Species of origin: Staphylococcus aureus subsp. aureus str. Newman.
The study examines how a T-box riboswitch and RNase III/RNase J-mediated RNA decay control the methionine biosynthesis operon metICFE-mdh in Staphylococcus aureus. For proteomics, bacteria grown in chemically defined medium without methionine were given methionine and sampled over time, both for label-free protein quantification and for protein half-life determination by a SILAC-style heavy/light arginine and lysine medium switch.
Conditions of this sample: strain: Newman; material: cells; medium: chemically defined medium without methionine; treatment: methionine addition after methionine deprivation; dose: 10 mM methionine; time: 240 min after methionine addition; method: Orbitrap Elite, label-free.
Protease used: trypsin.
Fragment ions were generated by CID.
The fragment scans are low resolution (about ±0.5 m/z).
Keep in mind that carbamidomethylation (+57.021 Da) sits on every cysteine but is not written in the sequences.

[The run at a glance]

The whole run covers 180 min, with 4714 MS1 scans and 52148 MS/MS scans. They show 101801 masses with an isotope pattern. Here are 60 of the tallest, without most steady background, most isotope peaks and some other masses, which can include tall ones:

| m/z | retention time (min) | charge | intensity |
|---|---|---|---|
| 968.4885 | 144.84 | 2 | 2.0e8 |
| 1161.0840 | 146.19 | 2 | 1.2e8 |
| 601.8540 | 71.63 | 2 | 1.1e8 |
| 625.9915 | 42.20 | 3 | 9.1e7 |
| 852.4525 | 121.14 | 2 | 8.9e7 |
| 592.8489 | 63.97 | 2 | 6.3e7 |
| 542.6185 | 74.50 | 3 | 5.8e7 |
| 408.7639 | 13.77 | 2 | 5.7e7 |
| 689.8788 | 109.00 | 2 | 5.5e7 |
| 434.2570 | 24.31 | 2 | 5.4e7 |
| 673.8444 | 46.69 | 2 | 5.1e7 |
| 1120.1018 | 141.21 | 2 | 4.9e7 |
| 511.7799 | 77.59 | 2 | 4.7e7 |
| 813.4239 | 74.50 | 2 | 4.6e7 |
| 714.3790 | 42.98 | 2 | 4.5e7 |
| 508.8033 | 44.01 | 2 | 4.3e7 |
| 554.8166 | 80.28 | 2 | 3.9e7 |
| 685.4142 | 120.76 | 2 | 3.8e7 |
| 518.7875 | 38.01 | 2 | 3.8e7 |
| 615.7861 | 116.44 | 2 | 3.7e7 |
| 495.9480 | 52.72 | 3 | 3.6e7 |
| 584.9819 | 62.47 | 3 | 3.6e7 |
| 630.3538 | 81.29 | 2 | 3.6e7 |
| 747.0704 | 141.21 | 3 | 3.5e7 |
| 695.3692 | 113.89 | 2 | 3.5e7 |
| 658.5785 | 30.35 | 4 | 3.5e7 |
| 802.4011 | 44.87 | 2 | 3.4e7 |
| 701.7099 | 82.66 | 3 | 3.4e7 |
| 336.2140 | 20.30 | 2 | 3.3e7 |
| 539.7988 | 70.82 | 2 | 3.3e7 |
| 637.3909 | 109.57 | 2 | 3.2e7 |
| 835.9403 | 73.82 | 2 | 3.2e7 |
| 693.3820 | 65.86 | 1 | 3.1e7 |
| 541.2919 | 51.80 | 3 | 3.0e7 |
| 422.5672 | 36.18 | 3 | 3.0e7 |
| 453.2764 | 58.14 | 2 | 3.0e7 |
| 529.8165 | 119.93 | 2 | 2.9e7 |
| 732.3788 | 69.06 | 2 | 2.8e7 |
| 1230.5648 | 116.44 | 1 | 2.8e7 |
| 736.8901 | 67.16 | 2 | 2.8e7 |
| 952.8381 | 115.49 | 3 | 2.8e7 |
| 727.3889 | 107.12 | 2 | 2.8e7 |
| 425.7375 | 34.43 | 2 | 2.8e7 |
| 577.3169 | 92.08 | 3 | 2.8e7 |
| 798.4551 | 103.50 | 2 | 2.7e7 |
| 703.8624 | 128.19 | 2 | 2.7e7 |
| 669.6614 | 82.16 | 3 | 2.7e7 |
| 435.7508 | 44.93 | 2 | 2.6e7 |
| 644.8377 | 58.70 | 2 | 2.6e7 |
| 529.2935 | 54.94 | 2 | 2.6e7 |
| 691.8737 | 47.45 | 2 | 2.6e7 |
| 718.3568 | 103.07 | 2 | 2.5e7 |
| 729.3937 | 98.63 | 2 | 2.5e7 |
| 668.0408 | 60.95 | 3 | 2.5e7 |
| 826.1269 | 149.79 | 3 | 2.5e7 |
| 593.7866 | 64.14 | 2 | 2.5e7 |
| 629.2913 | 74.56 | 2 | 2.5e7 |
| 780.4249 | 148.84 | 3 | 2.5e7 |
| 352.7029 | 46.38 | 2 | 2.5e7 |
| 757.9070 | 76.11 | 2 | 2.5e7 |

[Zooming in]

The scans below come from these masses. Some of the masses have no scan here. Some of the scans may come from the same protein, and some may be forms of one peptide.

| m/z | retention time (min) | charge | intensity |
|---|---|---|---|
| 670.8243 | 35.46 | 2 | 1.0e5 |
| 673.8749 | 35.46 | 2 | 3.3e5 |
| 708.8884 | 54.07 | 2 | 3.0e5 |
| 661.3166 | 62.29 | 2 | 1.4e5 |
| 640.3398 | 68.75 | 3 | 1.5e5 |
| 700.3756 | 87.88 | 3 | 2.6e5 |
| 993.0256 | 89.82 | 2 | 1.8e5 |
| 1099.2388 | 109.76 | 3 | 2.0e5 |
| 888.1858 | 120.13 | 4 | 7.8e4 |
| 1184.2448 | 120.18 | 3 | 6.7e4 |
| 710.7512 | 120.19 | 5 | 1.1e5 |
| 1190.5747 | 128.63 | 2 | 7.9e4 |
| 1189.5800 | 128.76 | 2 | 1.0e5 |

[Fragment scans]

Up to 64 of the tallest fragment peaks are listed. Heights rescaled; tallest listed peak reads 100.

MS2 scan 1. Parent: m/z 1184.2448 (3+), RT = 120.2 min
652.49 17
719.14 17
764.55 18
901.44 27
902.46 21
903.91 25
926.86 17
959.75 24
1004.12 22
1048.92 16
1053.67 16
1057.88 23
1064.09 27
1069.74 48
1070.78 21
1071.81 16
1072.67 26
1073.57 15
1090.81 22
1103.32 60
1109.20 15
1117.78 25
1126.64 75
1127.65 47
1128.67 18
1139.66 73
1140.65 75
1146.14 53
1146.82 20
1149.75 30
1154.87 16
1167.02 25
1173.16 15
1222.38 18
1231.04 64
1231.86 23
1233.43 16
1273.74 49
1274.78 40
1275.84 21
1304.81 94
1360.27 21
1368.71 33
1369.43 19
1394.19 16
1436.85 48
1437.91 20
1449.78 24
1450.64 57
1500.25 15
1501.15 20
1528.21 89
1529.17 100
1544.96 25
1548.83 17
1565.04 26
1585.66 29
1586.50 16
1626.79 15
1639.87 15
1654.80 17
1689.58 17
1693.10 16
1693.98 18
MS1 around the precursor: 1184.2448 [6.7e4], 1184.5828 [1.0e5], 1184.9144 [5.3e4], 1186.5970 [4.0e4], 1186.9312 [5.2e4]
Peaks accounted for:
1304.81	y22++
1528.21	y26++
1126.64	y10
1139.66	b19++
1231.04	y21++
1103.32	y28+++
1450.64	y24++
1146.14	y29+++
1273.74	y11
1069.74	y9
1436.85	y12
1127.65	y10 isotope
1274.78	y11 isotope
1368.71	y23++
901.44	y7
1565.04	y13
1072.67	b9-H2O
903.91	y15++
1544.96	b13
1057.88	y27+++ or b18++
1004.12	y17++
1070.78	y9 isotope
1437.91	y12 isotope
1222.38	y21-H2O++
764.55	y6
1693.98	y14
719.14	y12++
652.49	b6
1548.83	b27-H2O++
1654.80	y28++
1053.67	y18++
1394.19	b24++
1500.25	y25++
1073.57	b9-H2O isotope
Match: DQHDGVYKFPEEVSLLQ[Deamidated]QYFGPAHQQAYVR
Match confidence: 50%
Also possible: DQHDGVYKFPEEVSLLQQ[Deamidated]YFGPAHQQAYVR, probability 45%
The doubt is over which residue is modified.
Source protein: Bacterial luciferase family protein (NWMN_1525, A0A0H3K8V4)

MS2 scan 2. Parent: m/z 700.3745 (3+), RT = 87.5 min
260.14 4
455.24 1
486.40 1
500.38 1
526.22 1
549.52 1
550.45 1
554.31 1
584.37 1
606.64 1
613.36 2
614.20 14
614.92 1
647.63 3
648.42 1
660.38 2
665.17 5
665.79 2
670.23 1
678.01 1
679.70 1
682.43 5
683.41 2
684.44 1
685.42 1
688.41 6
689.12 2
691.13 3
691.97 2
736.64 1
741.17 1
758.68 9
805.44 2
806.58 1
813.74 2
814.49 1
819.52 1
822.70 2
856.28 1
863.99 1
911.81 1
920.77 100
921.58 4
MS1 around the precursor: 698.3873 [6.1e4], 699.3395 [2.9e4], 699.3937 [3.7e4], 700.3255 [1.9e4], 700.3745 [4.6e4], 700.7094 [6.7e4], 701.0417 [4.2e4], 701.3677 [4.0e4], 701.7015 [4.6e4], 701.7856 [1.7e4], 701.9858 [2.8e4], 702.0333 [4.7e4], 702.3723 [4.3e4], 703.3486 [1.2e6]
Peaks accounted for:
920.77	y16++
614.20	y16+++
758.68	y13++
260.14	b2
Match: MQPVQPPTHELQNILTPR
Match confidence: 90%
Source protein: Bacterial luciferase family protein (NWMN_1525, A0A0H3K8V4)

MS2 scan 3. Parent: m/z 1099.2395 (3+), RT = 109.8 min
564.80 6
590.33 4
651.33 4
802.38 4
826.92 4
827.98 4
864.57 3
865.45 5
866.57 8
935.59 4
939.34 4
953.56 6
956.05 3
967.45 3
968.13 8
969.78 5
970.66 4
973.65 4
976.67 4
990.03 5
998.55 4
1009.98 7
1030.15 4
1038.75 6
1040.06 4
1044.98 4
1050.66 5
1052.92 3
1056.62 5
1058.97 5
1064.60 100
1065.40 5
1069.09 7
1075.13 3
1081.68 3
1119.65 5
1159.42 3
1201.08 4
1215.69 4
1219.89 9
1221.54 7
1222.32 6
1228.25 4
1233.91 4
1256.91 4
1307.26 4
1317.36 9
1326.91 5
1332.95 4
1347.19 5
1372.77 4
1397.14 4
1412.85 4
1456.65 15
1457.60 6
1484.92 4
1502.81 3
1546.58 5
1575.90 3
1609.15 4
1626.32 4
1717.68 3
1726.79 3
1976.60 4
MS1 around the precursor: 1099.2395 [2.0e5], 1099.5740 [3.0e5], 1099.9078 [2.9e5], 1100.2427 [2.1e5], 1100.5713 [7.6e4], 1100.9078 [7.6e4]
Peaks accounted for:
1219.89	y10
1332.95	y11
1575.90	y14
Match: YWIAEHHNAPNLVSSATALLIQHTLEHTK picked at isotope +1
Match confidence: 25%
Also possible: none of these, probability 75%
Source protein: Bacterial luciferase family protein (NWMN_1525, A0A0H3K8V4), if the peptide is right

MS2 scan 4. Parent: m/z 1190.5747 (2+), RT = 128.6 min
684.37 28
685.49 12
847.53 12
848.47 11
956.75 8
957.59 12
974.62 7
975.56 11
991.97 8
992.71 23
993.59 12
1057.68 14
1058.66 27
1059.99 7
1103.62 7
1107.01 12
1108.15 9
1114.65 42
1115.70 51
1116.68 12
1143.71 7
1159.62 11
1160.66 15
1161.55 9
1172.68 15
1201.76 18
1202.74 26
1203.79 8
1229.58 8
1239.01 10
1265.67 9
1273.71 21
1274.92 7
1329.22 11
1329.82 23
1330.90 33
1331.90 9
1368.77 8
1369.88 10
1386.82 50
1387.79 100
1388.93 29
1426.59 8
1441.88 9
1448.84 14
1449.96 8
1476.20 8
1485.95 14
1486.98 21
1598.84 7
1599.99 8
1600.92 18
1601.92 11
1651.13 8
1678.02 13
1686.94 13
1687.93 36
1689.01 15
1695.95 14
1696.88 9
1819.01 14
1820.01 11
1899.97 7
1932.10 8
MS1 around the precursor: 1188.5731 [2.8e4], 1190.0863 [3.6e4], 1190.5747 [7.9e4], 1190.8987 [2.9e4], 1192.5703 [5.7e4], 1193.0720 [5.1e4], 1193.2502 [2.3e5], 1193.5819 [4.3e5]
Peaks accounted for:
1386.82	y14
1114.65	y10
1687.93	y17
684.37	y6
1329.82	y13
1600.92	y16
1201.76	y11
1160.66	b13-H2O
1689.01	y17 isotope
1057.68	y9
1819.01	y18
1695.95	b18
1485.95	y15
847.53	y7
993.59	b10
685.49	y6 isotope
975.56	b10-H2O
1601.92	y16 isotope
1820.01	y18 isotope
1161.55	b13-H2O isotope
1696.88	b18 isotope
1265.67	b14
1932.10	y19
1368.77	y14-H2O
1899.97	b20
Match: STGMALMSN[Deamidated]VGGASGPLYGFSFVK picked at isotope +1
Match confidence: 90%
Source protein: phosphoenolpyruvate--glycerone phosphotransferase (NWMN_0620, A0A0H3K7C9)

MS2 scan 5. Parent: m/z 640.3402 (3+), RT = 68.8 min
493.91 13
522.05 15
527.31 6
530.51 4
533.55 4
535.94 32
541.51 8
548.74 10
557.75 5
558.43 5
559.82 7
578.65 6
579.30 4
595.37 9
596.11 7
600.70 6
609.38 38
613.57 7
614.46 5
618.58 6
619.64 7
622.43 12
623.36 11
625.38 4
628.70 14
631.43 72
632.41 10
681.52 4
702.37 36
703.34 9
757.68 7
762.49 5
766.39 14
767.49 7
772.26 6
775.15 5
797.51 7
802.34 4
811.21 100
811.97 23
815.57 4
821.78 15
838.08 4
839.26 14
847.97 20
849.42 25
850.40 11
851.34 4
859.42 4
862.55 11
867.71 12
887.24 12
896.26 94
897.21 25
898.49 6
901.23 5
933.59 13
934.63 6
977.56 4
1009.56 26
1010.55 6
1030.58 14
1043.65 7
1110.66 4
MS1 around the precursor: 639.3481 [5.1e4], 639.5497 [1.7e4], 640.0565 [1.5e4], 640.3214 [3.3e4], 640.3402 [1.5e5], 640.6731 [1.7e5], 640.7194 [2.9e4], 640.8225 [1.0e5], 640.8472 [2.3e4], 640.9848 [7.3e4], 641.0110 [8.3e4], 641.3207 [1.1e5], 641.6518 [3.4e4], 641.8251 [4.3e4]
Peaks accounted for:
811.21	y14++
896.26	y16++
631.43	y5 or y11++
609.38	b11++
702.37	y6
535.94	b10++
849.42	y7
821.78	b15++
493.91	y8++
933.59	b9
867.71	y15++
887.24	b16++
850.40	y7 isotope
703.34	y6 isotope
757.68	b14++
1043.65	y9
934.63	b9 isotope
762.49	y13++
Match: KGLPYVFAGHFAPQQMK
Match confidence: 99%
Source protein: Bacterial luciferase family protein (NWMN_1525, A0A0H3K8V4)

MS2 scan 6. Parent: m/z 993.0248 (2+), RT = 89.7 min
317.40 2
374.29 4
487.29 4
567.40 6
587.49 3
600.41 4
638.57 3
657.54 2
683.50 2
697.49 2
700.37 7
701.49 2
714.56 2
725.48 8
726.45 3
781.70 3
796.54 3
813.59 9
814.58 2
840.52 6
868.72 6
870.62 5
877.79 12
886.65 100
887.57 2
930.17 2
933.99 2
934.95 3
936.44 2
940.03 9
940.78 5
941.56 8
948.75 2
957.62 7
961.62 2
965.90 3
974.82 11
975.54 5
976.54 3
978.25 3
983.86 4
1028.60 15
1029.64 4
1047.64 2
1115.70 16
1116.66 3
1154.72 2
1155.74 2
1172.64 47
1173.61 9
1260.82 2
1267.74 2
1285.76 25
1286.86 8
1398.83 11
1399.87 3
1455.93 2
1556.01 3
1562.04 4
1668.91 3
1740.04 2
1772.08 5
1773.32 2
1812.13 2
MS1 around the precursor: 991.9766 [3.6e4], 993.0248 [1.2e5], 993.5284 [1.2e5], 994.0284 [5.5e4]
Peaks accounted for:
886.65	y17++
1172.64	y12
1285.76	y13
1115.70	y11
1028.60	y10
877.79	y17-H2O++
1398.83	y14
813.59	b7
1173.61	y12 isotope
1286.86	y13 isotope
941.56	y9
725.48	y7
957.62	b9
840.52	y8
567.40	y5
870.62	b8
1772.08	y17
1029.64	y10 isotope
1668.91	b16
726.45	y7 isotope
796.54	b7-NH3
587.49	b5
1399.87	y14 isotope
1116.66	y11 isotope
1556.01	b15
638.57	y6
781.70	y15++
1267.74	y13-H2O
1154.72	y12-H2O
1260.82	b12
1740.04	b17
1155.74	y12-H2O isotope
814.58	b7 isotope
683.50	b6-NH3
Match: NVPLYILGSSTDSAHLAAR
Match confidence: 50%
Also possible: NVPLYILGSSTDSAHIAAR, probability 50%
These differ only by I and L, which have the same mass.
Source protein: Bacterial luciferase family protein (NWMN_1525, A0A0H3K8V4)

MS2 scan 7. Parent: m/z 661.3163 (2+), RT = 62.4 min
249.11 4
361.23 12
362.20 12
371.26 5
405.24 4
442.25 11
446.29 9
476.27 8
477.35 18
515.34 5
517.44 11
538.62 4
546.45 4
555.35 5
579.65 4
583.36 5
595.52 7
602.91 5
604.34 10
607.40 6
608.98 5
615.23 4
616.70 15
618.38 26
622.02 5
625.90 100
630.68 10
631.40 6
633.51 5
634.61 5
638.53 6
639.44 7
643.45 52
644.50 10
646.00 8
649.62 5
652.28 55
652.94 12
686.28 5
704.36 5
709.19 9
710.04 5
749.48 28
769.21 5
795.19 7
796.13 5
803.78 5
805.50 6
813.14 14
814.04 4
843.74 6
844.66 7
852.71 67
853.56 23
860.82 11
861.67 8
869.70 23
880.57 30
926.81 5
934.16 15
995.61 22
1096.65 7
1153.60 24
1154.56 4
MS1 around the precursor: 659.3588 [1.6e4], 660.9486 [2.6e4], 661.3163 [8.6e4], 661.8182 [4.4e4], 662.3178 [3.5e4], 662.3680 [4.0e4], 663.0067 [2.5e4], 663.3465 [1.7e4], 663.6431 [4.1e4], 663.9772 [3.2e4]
Peaks accounted for:
625.90	y12++
652.28	p-H2O++
880.57	y8
749.48	y7
618.38	y6
1153.60	y11
995.61	y9
517.44	y5
442.25	b5
446.29	y4
1096.65	y10
805.50	b8
555.35	b6-H2O
686.28	b7-H2O
704.36	b7
1154.56	y11 isotope
Match: APGTDMMTASALR
Match confidence: 99%
Source protein: Bacterial luciferase family protein (NWMN_1525, A0A0H3K8V4)

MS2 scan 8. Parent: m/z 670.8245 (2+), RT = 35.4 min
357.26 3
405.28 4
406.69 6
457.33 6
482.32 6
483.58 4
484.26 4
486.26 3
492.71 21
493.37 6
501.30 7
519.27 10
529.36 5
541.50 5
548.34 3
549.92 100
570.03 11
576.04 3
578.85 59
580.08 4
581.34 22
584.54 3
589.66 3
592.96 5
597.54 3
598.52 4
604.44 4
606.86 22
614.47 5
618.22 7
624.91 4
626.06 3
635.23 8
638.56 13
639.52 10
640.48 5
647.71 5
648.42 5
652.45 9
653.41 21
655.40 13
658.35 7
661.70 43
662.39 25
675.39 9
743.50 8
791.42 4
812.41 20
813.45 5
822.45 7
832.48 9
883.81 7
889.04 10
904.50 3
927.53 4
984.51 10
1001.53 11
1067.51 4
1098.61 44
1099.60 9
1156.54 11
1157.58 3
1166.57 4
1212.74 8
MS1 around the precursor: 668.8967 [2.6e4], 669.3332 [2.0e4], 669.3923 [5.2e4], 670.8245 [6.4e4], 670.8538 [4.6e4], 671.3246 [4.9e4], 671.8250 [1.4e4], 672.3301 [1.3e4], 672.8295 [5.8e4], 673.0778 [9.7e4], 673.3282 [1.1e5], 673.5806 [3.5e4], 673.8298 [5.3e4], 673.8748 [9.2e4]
Peaks accounted for:
578.85	y11++
661.70	p-H2O++
492.71	y9++
812.41	y7
1156.54	y11
519.27	y4
984.51	y9
675.39	y6
618.22	y5
822.45	b9
658.35	y6-NH3
406.69	y7++
813.45	y7 isotope
529.36	b6
648.42	b7-H2O
1067.51	b11
927.53	y8
405.28	y3
1166.57	b12
1157.58	y11 isotope
357.26	b4
Match: AIGDGDHGVNMVR
Match confidence: 99%
Source protein: phosphoenolpyruvate--glycerone phosphotransferase (NWMN_0620, A0A0H3K7C9)

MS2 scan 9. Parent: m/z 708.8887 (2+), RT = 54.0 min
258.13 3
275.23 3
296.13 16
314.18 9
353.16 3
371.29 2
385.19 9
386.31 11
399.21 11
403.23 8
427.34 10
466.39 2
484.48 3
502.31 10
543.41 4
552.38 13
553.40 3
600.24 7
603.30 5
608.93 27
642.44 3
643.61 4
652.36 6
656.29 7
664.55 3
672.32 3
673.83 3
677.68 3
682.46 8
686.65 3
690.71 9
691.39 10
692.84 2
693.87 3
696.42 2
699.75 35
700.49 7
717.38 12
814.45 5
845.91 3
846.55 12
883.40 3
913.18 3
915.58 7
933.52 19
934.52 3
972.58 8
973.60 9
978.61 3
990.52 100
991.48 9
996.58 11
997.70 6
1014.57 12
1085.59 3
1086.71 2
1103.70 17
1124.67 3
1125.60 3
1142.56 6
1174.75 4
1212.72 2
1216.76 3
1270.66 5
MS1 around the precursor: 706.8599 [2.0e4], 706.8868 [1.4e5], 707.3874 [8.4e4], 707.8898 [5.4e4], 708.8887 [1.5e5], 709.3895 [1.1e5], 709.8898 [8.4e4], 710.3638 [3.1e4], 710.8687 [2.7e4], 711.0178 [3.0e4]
Peaks accounted for:
990.52	y9
699.75	p-H2O++
608.93	y11++
933.52	y8
1103.70	y10
296.13	b3-H2O
552.38	y10++
1014.57	b10
717.38	y6
846.55	y7
386.31	y3-NH3
996.58	b10-H2O
502.31	y4
427.34	b4
385.19	y3-H2O
314.18	b3
991.48	y9 isotope
972.58	y9-H2O
403.23	y3
682.46	b7-H2O
915.58	b9
1142.56	b11
652.36	y12++
997.70	b10-H2O isotope
814.45	b8
1270.66	b12
603.30	y5
275.23	y2
1216.76	y11
1125.60	b11-NH3
484.48	b5
1124.67	b11-H2O
1085.59	y10-H2O
258.13	y2-NH3
934.52	y8 isotope
1086.71	y10-H2O isotope
466.39	b5-H2O
Match: ISLIGSENTVQQK
Match confidence: 99%
Source protein: Bacterial luciferase family protein (NWMN_1525, A0A0H3K8V4)

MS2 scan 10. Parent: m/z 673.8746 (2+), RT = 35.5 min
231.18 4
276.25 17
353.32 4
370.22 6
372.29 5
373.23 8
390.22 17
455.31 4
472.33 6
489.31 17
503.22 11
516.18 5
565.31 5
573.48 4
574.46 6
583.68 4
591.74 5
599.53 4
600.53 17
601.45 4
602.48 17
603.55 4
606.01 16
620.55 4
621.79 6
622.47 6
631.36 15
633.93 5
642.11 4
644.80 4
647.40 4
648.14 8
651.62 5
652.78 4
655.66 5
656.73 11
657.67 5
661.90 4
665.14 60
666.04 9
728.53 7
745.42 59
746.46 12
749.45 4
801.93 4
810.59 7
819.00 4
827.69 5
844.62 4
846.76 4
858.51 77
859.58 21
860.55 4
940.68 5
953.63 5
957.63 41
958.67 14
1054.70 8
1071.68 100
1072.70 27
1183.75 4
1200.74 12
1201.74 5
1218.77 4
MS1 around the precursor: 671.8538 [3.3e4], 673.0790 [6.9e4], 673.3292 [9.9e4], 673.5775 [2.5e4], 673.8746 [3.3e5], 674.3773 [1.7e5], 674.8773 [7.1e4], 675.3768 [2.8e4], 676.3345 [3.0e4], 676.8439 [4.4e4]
Peaks accounted for:
1071.68	y9
858.51	y7
665.14	p-H2O++
745.42	y6
957.63	y8
1072.70	y9 isotope
859.58	y7 isotope
602.48	b5
390.22	y3 or b3
276.25	y2 or b2
489.31	b4
600.53	y10++
631.36	y5
958.67	y8 isotope
1200.74	b10
746.46	y6 isotope
503.22	y4
1054.70	b9-NH3 or y9-NH3
574.46	a5
472.33	b4-NH3
1201.74	b10 isotope
844.62	b7
1183.75	b10-NH3
603.55	b5 isotope
Match: FKNVINQINEK
Match confidence: 50%
Also possible: FKNVINQLNEK, probability 50%
These differ only by I and L, which have the same mass.
Source protein: Bacterial luciferase family protein (NWMN_1525, A0A0H3K8V4)

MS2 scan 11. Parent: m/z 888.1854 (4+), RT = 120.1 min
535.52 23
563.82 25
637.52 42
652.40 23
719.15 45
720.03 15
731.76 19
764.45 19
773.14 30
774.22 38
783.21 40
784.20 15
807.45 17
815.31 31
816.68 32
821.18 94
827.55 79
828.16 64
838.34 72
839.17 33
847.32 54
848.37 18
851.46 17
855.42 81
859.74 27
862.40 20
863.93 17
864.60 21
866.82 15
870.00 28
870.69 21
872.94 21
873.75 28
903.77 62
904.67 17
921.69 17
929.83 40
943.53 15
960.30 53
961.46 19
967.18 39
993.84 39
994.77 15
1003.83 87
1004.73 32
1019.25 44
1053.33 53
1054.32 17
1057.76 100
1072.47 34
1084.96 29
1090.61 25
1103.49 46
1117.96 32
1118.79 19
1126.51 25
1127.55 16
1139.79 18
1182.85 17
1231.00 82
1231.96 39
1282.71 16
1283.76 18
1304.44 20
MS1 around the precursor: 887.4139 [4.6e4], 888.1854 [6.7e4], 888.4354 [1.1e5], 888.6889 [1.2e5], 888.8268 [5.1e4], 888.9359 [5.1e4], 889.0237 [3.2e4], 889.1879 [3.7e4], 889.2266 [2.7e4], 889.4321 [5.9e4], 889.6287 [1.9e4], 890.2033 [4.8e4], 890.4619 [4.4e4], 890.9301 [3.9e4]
Peaks accounted for:
1057.76	b18++
1003.83	y17++
1231.00	y21++
903.77	y15++
960.30	y16++
1053.33	y18++
1019.25	y26+++
637.52	y11++
929.83	b16++ or b24+++
967.18	y24+++
993.84	b17++
1117.96	y19++
816.68	b14++
815.31	b7
773.14	b13++
870.00	y22+++
1090.61	b9
1126.51	y10
563.82	y10++
652.40	b6
535.52	y9++
872.94	b15++
1304.44	y22++
764.45	y6
863.93	b15-H2O++ or y22-H2O+++
1127.55	y10 isotope
943.53	b8
Match: DQHDGVYKFPEEVSLLQQYFGPAHQQAYVR
Match confidence: 99%
Source protein: Bacterial luciferase family protein (NWMN_1525, A0A0H3K8V4)

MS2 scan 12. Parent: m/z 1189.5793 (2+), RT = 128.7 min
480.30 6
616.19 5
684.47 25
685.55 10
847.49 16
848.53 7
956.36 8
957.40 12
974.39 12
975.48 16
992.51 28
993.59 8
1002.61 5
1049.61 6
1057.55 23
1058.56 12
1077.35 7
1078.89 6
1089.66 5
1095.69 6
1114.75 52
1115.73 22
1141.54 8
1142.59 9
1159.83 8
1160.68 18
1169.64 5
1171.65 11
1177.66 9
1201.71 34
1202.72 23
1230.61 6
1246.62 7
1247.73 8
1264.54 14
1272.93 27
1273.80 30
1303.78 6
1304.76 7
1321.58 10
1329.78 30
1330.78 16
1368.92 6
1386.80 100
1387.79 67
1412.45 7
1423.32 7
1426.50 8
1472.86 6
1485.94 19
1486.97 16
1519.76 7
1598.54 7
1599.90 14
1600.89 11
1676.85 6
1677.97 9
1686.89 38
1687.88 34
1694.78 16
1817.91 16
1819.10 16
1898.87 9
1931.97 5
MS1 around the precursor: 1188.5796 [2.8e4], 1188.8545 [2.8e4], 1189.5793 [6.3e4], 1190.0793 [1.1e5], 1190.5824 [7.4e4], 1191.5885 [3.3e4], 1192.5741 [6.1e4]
Peaks accounted for:
1386.80	y14
1387.79	y14 isotope
1114.75	y10
1686.89	y17
1687.88	y17 isotope
1201.71	y11
1329.78	y13
992.51	b10
1272.93	y12
684.47	y6
1057.55	y9
1202.72	y11 isotope
1115.73	y10 isotope
1485.94	y15
1160.68	b13-NH3
1486.97	y15 isotope
1819.10	y18 isotope
1694.78	b18
1817.91	y18
975.48	b10-NH3
847.49	y7
1330.78	y13 isotope
1264.54	b14
1599.90	y16
974.39	b10-H2O
1058.56	y9 isotope
1600.89	y16 isotope
1321.58	b15
685.55	y6 isotope
1177.66	b13
1898.87	b20
993.59	b10 isotope
1247.73	b14-NH3
1246.62	b14-H2O
848.53	y7 isotope
1304.76	b15-NH3
480.30	y4
1049.61	b11
1303.78	b15-H2O
1095.69	y22++
1676.85	b18-H2O
1089.66	b12-NH3
Match: STGMALMSNVGGASGPLYGFSFVK
Match confidence: 99%
Source protein: phosphoenolpyruvate--glycerone phosphotransferase (NWMN_0620, A0A0H3K7C9)

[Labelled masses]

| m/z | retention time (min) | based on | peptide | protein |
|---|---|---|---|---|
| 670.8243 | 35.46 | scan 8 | AIGDGDHGVNMVR | phosphoenolpyruvate--glycerone phosphotransferase (A0A0H3K7C9) |
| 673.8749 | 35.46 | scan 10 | FKNVINQINEK (I or L uncertain) | Bacterial luciferase family protein (A0A0H3K8V4) |
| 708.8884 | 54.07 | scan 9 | ISLIGSENTVQQK | Bacterial luciferase family protein (A0A0H3K8V4) |
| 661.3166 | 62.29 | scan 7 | APGTDMMTASALR | Bacterial luciferase family protein (A0A0H3K8V4) |
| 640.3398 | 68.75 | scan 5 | KGLPYVFAGHFAPQQMK | Bacterial luciferase family protein (A0A0H3K8V4) |
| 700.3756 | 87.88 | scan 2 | MQPVQPPTHELQNILTPR | Bacterial luciferase family protein (A0A0H3K8V4) |
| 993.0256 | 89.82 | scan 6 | NVPLYILGSSTDSAHLAAR (I or L uncertain) | Bacterial luciferase family protein (A0A0H3K8V4) |
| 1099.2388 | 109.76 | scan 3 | YWIAEHHNAPNLVSSATALLIQHTLEHTK picked at isotope +1 (only a guess) | Bacterial luciferase family protein (A0A0H3K8V4), if the peptide is right |
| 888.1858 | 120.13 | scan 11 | DQHDGVYKFPEEVSLLQQYFGPAHQQAYVR | Bacterial luciferase family protein (A0A0H3K8V4) |
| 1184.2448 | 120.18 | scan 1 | DQHDGVYKFPEEVSLLQ[Deamidated]QYFGPAHQQAYVR (site uncertain) | Bacterial luciferase family protein (A0A0H3K8V4) |
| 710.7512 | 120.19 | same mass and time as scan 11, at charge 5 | DQHDGVYKFPEEVSLLQQYFGPAHQQAYVR | Bacterial luciferase family protein (A0A0H3K8V4) |
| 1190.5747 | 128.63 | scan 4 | STGMALMSN[Deamidated]VGGASGPLYGFSFVK picked at isotope +1 | phosphoenolpyruvate--glycerone phosphotransferase (A0A0H3K7C9) |
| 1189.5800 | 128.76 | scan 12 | STGMALMSNVGGASGPLYGFSFVK | phosphoenolpyruvate--glycerone phosphotransferase (A0A0H3K7C9) |

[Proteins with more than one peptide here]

- Scans 1, 2, 5, 6, 7, 9, 10 and 11: 7 peptides of Bacterial luciferase family protein (NWMN_1525, A0A0H3K8V4). These scans cover residues 110-122, 124-153, 161-196, 251-268, 279-291 and 324-334 of its 337 residues. Scan 3 may belong here too.
- Scans 4, 8 and 12: 2 peptides of phosphoenolpyruvate--glycerone phosphotransferase (NWMN_0620, A0A0H3K7C9). These scans cover residues 30-42 and 62-85 of its 194 residues.